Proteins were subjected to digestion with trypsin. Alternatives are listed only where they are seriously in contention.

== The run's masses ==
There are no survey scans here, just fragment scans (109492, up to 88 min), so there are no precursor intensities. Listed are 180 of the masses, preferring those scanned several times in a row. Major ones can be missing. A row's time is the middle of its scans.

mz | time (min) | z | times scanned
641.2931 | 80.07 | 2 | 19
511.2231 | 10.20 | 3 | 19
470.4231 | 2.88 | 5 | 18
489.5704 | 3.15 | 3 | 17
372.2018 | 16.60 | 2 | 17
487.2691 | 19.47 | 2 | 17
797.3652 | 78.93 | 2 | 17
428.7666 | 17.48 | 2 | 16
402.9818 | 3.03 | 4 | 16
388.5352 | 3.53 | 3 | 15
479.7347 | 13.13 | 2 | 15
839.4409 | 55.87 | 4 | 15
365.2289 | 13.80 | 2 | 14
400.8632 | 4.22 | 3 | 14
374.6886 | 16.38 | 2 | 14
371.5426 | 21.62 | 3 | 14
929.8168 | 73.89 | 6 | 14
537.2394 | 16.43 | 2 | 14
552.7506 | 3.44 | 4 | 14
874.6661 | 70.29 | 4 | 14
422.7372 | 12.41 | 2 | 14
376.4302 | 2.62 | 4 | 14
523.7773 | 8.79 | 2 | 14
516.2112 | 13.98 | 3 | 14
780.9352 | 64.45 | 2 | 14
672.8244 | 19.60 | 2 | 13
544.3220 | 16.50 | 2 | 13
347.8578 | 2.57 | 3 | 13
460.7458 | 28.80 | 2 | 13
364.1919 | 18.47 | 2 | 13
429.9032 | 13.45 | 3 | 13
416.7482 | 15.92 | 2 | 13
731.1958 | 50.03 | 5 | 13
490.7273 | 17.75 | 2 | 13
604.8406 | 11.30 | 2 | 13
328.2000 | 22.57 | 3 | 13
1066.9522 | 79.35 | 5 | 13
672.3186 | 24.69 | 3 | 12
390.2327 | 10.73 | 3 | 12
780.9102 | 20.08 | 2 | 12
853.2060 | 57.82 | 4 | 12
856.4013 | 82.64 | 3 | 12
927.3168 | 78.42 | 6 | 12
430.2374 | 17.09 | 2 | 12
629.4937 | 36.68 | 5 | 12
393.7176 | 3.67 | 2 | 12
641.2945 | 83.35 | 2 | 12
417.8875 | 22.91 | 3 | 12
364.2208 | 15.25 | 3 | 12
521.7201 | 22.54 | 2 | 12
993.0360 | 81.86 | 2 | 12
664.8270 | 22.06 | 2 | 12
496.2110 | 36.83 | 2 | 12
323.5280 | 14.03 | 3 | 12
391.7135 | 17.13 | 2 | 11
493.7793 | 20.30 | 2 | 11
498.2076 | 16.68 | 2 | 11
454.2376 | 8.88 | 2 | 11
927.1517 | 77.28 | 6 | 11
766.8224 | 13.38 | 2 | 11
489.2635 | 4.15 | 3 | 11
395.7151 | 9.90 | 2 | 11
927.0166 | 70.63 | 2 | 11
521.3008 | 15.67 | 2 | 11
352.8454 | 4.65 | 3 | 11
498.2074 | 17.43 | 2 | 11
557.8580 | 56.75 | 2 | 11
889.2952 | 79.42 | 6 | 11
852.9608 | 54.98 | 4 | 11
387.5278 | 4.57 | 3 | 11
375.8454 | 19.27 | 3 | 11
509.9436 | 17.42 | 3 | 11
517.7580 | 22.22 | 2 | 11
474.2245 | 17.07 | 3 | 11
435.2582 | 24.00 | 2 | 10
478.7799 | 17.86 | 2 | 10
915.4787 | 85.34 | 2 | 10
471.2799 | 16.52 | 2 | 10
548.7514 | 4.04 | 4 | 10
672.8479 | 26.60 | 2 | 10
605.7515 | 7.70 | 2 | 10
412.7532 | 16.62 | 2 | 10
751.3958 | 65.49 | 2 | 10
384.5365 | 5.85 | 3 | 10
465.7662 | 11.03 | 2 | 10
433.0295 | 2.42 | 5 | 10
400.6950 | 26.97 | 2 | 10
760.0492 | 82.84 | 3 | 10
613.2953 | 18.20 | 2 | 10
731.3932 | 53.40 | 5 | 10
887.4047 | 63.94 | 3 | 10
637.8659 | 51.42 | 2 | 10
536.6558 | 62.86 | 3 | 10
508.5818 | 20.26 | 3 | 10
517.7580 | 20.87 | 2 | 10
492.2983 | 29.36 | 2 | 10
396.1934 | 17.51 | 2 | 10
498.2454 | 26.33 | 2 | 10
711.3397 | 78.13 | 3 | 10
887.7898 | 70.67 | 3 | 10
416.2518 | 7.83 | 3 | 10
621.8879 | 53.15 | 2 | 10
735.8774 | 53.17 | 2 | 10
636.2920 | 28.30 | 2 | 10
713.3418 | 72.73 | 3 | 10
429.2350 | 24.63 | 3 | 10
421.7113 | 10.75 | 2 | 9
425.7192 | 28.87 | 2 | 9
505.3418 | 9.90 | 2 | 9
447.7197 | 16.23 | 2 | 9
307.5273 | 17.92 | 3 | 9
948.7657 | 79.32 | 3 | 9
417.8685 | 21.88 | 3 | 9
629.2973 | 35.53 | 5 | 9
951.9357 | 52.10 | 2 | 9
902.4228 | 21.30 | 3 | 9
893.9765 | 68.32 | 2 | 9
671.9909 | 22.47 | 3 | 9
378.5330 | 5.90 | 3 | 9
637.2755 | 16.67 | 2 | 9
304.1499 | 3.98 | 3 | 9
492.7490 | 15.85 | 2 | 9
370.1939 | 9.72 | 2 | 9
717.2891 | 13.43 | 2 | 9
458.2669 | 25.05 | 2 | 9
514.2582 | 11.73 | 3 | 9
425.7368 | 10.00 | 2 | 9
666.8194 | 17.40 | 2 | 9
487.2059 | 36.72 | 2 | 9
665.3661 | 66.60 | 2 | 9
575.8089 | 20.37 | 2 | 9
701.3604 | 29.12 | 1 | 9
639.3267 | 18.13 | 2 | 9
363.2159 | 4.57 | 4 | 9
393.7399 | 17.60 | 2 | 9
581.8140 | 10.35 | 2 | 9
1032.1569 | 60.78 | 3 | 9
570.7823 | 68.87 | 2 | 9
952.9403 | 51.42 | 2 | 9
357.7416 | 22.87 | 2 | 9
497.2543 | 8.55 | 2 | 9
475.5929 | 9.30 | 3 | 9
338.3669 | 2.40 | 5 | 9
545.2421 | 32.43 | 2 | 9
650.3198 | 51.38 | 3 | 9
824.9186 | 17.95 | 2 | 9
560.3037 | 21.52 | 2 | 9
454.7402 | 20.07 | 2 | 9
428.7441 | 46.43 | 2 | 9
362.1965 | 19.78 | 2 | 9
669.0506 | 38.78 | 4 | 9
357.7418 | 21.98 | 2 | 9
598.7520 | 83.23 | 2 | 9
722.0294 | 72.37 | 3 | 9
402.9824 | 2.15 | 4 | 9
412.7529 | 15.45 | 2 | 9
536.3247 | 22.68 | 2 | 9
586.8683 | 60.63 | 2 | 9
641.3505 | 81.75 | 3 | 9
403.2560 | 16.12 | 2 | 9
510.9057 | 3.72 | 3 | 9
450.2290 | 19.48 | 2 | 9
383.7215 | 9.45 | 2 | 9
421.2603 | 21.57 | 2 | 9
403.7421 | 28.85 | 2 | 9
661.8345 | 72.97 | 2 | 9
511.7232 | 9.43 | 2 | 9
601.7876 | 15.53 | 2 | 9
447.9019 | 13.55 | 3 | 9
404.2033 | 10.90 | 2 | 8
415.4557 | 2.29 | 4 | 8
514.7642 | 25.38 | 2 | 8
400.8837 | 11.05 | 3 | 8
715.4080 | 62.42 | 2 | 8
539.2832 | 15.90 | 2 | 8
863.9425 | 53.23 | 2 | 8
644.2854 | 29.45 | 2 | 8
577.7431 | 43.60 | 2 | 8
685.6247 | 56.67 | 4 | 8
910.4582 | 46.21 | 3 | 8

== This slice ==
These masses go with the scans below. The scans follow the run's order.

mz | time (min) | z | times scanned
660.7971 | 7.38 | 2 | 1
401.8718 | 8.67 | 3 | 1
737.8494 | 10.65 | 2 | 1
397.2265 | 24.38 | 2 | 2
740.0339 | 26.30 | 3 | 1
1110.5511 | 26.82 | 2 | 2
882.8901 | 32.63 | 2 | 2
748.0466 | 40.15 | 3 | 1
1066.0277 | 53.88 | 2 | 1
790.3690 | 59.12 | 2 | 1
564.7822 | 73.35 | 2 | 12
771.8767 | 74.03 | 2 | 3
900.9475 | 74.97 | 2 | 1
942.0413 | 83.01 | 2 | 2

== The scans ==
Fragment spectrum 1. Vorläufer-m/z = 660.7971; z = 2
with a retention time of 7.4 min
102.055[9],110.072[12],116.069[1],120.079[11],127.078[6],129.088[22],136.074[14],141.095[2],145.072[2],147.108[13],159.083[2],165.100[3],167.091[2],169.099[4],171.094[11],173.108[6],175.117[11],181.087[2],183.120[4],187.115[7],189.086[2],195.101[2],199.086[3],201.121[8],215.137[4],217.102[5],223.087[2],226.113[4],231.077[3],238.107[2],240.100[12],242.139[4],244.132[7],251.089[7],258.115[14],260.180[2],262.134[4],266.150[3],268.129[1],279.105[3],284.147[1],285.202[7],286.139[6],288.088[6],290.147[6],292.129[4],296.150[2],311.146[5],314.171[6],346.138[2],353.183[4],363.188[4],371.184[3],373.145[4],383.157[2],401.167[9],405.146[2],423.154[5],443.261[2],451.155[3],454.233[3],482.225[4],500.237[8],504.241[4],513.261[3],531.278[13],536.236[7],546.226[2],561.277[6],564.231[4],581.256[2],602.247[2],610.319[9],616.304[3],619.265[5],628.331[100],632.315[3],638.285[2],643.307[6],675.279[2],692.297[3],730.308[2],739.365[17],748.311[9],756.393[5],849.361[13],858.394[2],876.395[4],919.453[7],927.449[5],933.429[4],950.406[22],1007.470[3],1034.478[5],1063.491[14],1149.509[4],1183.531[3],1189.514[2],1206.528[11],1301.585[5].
Peptide: EQITTEDVDDR
Certainty: 99%
Lower-ranked matches: none close
Ions assigned:
* 102.06 = a1
* 175.12 = y1
* 240.10 = b2-H2O
* 290.15 = y2
* 353.18 = b3-H2O
* 454.23 = b4-H2O
* 504.24 = y4
* 602.25 = y5-NH3
* 619.27 = y5
* 730.31 = y6-H2O
* 748.31 = y6
* 849.36 = y7
* 950.41 = y8
* 1063.49 = y9

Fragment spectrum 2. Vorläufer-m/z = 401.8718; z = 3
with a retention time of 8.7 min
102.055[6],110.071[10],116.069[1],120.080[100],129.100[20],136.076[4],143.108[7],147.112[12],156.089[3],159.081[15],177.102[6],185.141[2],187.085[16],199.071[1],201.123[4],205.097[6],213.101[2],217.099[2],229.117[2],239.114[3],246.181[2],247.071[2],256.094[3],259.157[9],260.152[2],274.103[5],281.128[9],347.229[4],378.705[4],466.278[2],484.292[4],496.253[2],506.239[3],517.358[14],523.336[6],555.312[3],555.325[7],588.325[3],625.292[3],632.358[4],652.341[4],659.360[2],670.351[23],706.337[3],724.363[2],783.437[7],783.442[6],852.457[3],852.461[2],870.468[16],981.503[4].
Peptide: FGESLDAHTVK
Certainty: 99%
Lower-ranked matches: none close
Ions assigned:
* 102.06 = E immonium
* 110.07 = H immonium
* 120.08 = F immonium
* 147.11 = y1
* 177.10 = a2
* 187.09 = b2-H2O
* 201.12 = internal-SL
* 205.10 = b2
* 229.12 = internal-LD
* 239.11 = internal-HT
* 246.18 = y2
* 256.09 = internal-GES-H2O
* 274.10 = internal-GES
* 347.23 = y3
* 466.28 = y4-H2O
* 484.29 = y4
* 555.33 = y5
* 652.34 = y6-H2O
* 670.35 = y6
* 783.44 = y7
* 852.46 = y8-H2O
* 870.47 = y8
* 981.50 = y9-H2O

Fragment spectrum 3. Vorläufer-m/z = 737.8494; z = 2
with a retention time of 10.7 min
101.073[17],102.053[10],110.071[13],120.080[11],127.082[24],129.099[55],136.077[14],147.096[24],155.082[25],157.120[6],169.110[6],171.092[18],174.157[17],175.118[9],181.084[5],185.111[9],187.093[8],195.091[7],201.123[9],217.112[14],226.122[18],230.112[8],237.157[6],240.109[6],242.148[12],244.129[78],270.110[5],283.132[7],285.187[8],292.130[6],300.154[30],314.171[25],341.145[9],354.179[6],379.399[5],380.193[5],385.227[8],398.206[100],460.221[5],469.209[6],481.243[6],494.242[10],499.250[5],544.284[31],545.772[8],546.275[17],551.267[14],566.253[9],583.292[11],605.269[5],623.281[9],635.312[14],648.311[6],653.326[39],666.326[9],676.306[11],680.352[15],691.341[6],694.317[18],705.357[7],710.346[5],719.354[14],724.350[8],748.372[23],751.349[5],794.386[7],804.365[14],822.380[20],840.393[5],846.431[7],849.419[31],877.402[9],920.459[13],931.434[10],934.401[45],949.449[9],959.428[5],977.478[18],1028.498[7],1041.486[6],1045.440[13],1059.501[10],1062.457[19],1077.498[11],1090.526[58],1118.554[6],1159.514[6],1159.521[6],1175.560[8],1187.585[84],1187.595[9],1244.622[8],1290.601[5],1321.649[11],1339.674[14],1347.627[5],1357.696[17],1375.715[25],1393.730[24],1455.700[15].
Peptide: GAPGADGPAGAPGTPGPQ
Certainty: 99%
Lower-ranked matches: none close
Ions assigned:
* 101.07 = a2
* 226.12 = b3
* 244.13 = y2
* 270.11 = internal-DGP
* 341.15 = internal-PGAD
* 354.18 = b5
* 380.19 = y4-H2O
* 398.21 = y4
* 469.21 = b6
* 481.24 = y5-H2O
* 499.25 = y5
* 605.27 = b8-H2O
* 623.28 = b8
* 635.31 = y7-H2O
* 653.33 = y7
* 666.33 = a9
* 676.31 = b9-H2O
* 694.32 = b9
* 724.35 = y8
* 751.35 = b10
* 794.39 = a11
* 804.37 = b11-H2O
* 822.38 = b11
* 1059.50 = b14-H2O
* 1077.50 = b14

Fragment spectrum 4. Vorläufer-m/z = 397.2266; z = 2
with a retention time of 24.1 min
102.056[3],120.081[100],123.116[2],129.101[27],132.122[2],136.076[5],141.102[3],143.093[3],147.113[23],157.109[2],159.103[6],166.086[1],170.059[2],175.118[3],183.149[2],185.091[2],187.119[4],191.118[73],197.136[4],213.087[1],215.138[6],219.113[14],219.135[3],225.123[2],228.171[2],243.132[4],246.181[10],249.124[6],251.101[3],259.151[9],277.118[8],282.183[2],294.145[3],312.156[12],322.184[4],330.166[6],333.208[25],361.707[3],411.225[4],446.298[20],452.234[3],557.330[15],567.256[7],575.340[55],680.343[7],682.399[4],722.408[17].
Peptide: AFEISVK
Certainty: 99%
Lower-ranked matches: none close
Ions assigned:
* 102.06 = E immonium
* 120.08 = F immonium
* 129.10 = y1-H2O
* 147.11 = y1
* 191.12 = a2
* 215.14 = y4-NH3 2+
* 219.11 = b2
* 225.12 = internal-EI-H2O
* 228.17 = y2-H2O
* 243.13 = internal-EI
* 246.18 = y2
* 249.12 = internal-FE-CO
* 277.12 = internal-FE
* 312.16 = internal-EIS-H2O
* 330.17 = internal-EIS
* 361.71 = y6 2+
* 446.30 = y4
* 557.33 = y5-H2O
* 575.34 = y5
* 722.41 = y6

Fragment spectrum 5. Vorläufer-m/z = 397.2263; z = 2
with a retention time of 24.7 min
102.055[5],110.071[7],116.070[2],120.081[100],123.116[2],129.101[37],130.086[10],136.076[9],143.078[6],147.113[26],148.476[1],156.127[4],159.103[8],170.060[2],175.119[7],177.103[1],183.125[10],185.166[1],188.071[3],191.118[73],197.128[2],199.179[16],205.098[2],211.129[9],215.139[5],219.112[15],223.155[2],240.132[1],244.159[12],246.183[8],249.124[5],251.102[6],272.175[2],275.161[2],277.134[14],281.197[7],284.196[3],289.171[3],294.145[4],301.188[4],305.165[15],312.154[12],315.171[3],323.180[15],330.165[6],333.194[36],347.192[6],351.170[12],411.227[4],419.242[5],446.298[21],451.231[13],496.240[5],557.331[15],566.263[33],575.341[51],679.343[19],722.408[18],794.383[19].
Same precursor as scan 4. The peaks in common include that scan's b2, y1, y2, y4, y5 and y6.
Peptide: AFEISVK
Certainty: 98%
Lower-ranked matches: none close
Ions assigned:
* 102.06 = E immonium
* 120.08 = F immonium
* 129.10 = y1-H2O
* 130.09 = y1-NH3
* 147.11 = y1
* 191.12 = a2
* 215.14 = y4-NH3 2+
* 219.11 = b2
* 246.18 = y2
* 312.15 = internal-EIS-H2O
* 330.17 = internal-EIS
* 446.30 = y4
* 557.33 = y5-H2O
* 575.34 = y5
* 722.41 = y6

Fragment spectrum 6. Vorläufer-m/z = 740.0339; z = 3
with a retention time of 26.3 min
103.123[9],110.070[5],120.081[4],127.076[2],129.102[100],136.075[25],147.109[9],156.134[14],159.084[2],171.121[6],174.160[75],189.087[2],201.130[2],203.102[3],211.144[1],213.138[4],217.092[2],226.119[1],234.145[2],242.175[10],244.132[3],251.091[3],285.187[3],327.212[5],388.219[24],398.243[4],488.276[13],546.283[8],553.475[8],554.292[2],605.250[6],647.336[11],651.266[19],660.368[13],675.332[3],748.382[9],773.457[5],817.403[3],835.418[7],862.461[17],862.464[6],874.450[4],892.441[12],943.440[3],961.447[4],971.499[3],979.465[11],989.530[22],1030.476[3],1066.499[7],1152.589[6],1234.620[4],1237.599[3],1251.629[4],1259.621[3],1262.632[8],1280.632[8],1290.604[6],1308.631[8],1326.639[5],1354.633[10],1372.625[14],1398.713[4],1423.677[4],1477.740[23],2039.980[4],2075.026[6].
Peptide: KFGIVVETDYSSGSTTGTPGSK
Certainty: 99%
Lower-ranked matches: none close
Ions assigned:
* 120.08 = F immonium
* 129.10 = y1-H2O
* 136.08 = Y immonium
* 234.15 = y2
* 388.22 = y4
* 546.28 = y6
* 647.34 = y7
* 748.38 = y8
* 773.46 = b7
* 817.40 = y9-H2O
* 835.42 = y9
* 892.44 = y10
* 943.44 = y19 2+
* 961.45 = y11-H2O
* 979.47 = y11
* 989.53 = b9
* 1066.50 = y12
* 1152.59 = b10
* 1308.63 = b12-H2O
* 1326.64 = b12

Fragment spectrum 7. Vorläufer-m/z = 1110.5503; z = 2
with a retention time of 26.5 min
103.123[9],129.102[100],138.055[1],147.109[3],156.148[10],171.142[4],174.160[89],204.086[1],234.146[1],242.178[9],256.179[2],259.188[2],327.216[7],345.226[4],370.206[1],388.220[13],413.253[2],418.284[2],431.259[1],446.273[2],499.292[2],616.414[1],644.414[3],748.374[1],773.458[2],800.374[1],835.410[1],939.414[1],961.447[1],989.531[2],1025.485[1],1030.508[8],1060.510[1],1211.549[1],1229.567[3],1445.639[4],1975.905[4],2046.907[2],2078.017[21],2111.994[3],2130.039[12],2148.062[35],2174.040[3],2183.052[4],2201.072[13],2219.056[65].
Peptide: KFGIVVETDYSSGSTTGTPGSK isolated at M+2
Certainty: 90%
Lower-ranked matches: none close
Ions assigned:
* 129.10 = y1-H2O
* 234.15 = y2
* 370.21 = y4-H2O
* 388.22 = y4
* 418.28 = a4
* 446.27 = b4
* 616.41 = a6
* 644.41 = b6
* 773.46 = b7
* 835.41 = y9
* 989.53 = b9
* 1211.55 = y13-H2O
* 1229.57 = y13
* 1445.64 = y15

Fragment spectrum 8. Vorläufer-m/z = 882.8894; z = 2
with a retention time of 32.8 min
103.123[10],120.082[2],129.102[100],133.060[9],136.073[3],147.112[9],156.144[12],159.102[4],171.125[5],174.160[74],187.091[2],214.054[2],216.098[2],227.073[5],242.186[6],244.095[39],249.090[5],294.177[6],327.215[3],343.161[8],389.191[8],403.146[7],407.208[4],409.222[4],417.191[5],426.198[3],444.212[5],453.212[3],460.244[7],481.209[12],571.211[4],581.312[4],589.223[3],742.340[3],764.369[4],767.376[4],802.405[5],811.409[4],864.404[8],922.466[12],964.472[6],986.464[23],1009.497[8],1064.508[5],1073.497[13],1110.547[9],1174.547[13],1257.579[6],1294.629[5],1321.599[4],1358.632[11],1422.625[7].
Peptide: DQVTM(ox)TSPFM(ox)DAYVK
Certainty: 90%
Lower-ranked matches: none close
Ions assigned:
* 120.08 = F immonium
* 129.10 = y1-H2O
* 136.07 = Y immonium
* 147.11 = y1
* 216.10 = a2
* 244.10 = b2
* 343.16 = b3
* 426.20 = b4-H2O
* 444.21 = b4
* 742.34 = y6
* 922.47 = y8-CH4SO
* 986.46 = y8
* 1009.50 = y9-CH4SO
* 1073.50 = y9
* 1110.55 = y10-CH4SO
* 1174.55 = y10
* 1257.58 = y11-CH4SO
* 1358.63 = y12-CH4SO
* 1422.63 = y12

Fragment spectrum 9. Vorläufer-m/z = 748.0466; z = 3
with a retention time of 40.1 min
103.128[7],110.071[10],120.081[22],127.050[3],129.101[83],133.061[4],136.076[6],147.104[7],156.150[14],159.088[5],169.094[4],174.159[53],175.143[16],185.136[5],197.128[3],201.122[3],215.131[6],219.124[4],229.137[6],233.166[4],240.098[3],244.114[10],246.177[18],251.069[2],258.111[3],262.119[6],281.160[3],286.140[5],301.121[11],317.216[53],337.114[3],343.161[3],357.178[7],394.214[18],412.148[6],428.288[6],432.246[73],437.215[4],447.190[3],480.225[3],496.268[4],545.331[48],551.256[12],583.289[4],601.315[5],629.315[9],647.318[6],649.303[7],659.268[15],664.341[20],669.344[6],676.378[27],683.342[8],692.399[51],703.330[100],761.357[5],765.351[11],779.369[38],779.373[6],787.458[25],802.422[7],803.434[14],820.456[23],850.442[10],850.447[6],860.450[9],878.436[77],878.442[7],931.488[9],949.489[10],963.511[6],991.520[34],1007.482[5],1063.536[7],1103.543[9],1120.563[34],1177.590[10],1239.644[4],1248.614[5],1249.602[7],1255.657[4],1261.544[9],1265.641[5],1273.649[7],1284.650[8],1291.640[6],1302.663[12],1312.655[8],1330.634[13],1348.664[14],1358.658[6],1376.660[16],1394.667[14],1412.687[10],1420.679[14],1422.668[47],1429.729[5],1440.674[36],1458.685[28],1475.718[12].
Peptide: unassigned

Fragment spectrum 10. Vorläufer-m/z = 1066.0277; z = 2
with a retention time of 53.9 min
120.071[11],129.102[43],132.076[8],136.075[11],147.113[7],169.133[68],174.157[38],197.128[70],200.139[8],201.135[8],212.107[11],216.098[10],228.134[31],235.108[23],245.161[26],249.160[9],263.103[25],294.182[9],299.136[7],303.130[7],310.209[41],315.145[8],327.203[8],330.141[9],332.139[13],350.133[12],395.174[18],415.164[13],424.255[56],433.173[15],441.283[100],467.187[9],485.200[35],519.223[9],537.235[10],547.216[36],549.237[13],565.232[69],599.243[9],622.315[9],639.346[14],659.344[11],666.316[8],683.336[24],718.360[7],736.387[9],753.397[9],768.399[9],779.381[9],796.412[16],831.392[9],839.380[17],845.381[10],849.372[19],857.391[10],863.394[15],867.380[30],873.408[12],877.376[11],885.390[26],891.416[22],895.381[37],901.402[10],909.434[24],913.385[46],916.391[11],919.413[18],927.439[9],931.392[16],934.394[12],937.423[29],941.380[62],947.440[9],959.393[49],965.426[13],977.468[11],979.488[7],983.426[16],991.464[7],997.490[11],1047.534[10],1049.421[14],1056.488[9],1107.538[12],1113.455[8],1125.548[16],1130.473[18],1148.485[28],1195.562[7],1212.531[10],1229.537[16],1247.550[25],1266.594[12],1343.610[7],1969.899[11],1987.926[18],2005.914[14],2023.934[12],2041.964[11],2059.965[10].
Peptide: not identified

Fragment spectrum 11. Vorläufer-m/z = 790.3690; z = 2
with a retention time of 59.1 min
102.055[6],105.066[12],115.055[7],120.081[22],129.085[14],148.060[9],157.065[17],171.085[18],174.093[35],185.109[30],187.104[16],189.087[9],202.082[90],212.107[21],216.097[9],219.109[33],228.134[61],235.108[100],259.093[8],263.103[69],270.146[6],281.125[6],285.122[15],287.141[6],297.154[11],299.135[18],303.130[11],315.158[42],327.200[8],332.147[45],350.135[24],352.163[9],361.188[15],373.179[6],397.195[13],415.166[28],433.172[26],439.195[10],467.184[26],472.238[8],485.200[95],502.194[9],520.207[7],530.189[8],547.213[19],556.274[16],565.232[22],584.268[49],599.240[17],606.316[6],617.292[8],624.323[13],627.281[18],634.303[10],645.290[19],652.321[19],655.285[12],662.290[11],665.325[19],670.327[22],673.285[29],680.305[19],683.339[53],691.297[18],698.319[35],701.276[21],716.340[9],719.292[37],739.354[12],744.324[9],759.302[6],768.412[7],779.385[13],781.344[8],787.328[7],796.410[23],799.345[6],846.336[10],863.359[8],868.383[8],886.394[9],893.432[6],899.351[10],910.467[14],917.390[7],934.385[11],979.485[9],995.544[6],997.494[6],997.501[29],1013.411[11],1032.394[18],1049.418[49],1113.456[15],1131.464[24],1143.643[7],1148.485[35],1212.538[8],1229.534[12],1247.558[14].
Peptide: DFSTNPNSADVVLNS
Certainty: 99%
Lower-ranked matches: none close
Ions assigned:
* 120.08 = F immonium
* 202.08 = y2-H2O
* 235.11 = a2
* 263.10 = b2
* 281.13 = internal-PNS-H2O
* 285.12 = internal-STN-H2O
* 299.14 = internal-PNS
* 303.13 = internal-STN
* 350.14 = b3
* 433.17 = b4-H2O
* 485.20 = internal-PNSAD
* 547.21 = b5-H2O
* 565.23 = b5
* 584.27 = internal-PNSADV
* 759.30 = b7-NH3
* 846.34 = b8-NH3
* 863.36 = b8
* 934.39 = b9
* 997.49 = y10-H2O
* 1032.39 = b10-NH3
* 1049.42 = b10
* 1131.46 = b11-NH3
* 1148.49 = b11
* 1229.53 = b12-H2O
* 1247.56 = b12

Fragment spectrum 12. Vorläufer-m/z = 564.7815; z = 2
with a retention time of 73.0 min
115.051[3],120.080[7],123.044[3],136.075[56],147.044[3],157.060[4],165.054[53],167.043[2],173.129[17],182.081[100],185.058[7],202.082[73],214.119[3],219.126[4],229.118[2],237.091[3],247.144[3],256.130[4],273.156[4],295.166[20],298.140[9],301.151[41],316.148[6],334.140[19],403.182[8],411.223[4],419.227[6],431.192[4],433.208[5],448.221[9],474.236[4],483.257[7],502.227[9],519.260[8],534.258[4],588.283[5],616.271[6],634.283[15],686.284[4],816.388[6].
Peptide: SNVFADLSLY
Certainty: 99%
Lower-ranked matches: none close
Ions assigned:
* 120.08 = F immonium
* 136.08 = Y immonium
* 182.08 = y1
* 185.06 = b2-NH3
* 202.08 = b2
* 214.12 = internal-NV
* 229.12 = internal-DL
* 247.14 = internal-VF
* 273.16 = a3
* 295.17 = y2
* 298.14 = internal-DLS-H2O
* 301.15 = b3
* 316.15 = internal-DLS
* 334.14 = internal-FAD
* 431.19 = b4-NH3
* 433.21 = internal-VFAD
* 448.22 = b4
* 502.23 = b5-NH3
* 519.26 = b5
* 616.27 = b6-H2O
* 634.28 = b6
* 816.39 = b8-H2O

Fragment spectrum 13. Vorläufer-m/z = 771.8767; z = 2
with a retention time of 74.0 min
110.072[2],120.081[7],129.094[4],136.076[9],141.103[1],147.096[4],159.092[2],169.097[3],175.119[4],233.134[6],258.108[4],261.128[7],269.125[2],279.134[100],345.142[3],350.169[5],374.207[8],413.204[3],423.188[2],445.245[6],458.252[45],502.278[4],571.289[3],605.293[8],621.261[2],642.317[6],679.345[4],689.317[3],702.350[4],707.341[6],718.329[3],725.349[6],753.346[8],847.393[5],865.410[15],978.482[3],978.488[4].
Peptide: QESLFPYLAGSAPY
Certainty: 99%
Lower-ranked matches: none close
Ions assigned:
* 120.08 = F immonium
* 136.08 = Y immonium
* 141.10 = internal-AP-CO
* 169.10 = internal-AP
* 258.11 = b2
* 279.13 = y2
* 345.14 = b3
* 350.17 = y3
* 374.21 = internal-PYL
* 445.25 = internal-SLFP
* 605.29 = b5
* 702.35 = b6
* 847.39 = b7-H2O
* 865.41 = b7
* 978.49 = b8

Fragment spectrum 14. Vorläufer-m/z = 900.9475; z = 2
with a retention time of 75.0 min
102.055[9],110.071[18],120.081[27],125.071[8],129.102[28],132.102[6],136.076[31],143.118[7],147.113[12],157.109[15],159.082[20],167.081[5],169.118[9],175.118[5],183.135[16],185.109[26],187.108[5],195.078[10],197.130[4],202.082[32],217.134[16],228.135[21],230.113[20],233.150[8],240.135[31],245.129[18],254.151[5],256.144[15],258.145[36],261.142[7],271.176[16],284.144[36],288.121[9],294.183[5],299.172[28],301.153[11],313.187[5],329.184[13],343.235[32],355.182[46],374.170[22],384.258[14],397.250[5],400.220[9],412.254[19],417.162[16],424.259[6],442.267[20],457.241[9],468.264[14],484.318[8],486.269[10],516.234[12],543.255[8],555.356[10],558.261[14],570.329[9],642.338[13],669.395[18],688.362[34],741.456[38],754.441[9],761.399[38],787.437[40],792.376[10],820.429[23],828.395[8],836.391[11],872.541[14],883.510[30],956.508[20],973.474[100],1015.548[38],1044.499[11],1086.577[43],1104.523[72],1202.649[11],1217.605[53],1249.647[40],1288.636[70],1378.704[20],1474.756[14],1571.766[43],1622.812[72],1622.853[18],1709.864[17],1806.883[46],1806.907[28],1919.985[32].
Peptide: TQPWAIMPDLYFYR
Certainty: 90%
Lower-ranked matches: none close
Ions assigned:
* 120.08 = F immonium
* 136.08 = Y immonium
* 157.11 = y1-H2O
* 175.12 = y1
* 230.11 = b2
* 299.17 = a3
* 761.40 = y5
* 828.40 = b7
* 973.47 = y7
* 1104.52 = y8
* 1217.61 = y9
* 1288.64 = y10
* 1571.77 = y12

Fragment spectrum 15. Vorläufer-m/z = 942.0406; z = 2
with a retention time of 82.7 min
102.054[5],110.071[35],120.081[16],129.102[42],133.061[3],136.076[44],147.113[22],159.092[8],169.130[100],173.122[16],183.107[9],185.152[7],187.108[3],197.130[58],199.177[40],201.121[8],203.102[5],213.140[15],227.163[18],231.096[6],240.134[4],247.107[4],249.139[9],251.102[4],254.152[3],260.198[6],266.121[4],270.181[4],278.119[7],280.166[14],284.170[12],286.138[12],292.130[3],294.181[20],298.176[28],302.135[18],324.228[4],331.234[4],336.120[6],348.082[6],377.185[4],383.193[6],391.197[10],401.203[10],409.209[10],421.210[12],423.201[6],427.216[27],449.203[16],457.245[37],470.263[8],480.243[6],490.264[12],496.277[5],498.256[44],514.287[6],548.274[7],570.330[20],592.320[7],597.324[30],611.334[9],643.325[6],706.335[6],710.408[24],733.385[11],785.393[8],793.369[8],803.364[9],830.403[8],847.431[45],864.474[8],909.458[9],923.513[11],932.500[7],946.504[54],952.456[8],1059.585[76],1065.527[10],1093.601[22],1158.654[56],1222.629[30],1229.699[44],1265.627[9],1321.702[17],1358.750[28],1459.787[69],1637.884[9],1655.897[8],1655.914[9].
Peptide: LIPVTEAVLVNYIYFK isolated at M+1
Certainty: 90%
Lower-ranked matches: none close
Ions assigned:
* 102.05 = E immonium
* 120.08 = F immonium
* 129.10 = y1-H2O
* 136.08 = Y immonium
* 147.11 = y1
* 199.18 = a2
* 280.17 = internal-PVT-H2O
* 294.18 = y2
* 298.18 = internal-PVT
* 302.14 = internal-TEA
* 324.23 = b3
* 377.19 = internal-VNY
* 391.20 = internal-NYI
* 401.20 = internal-VTEA
* 427.22 = internal-PVTE
* 457.25 = y3
* 490.26 = internal-LVNY
* 498.26 = internal-PVTEA
* 570.33 = y4
* 597.32 = internal-PVTEAV
* 733.39 = y5
* 830.40 = y6-NH3
* 847.43 = y6
* 946.50 = y7
* 1059.59 = y8
* 1158.65 = y9
* 1229.70 = y10
* 1358.75 = y11
* 1459.79 = y12
* 1637.88 = y14-H2O
* 1655.90 = y14

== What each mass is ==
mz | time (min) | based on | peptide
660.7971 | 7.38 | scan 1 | EQITTEDVDDR
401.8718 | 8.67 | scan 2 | FGESLDAHTVK
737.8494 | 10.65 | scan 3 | GAPGADGPAGAPGTPGPQ
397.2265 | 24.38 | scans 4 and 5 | AFEISVK
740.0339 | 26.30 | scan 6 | KFGIVVETDYSSGSTTGTPGSK
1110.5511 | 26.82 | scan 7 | KFGIVVETDYSSGSTTGTPGSK isolated at M+2
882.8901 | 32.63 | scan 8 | DQVTM(ox)TSPFM(ox)DAYVK
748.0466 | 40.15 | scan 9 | unlabelled
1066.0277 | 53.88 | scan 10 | unlabelled
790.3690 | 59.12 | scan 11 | DFSTNPNSADVVLNS
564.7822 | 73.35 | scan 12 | SNVFADLSLY
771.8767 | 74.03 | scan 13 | QESLFPYLAGSAPY
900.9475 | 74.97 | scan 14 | TQPWAIMPDLYFYR
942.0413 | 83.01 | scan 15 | LIPVTEAVLVNYIYFK isolated at M+1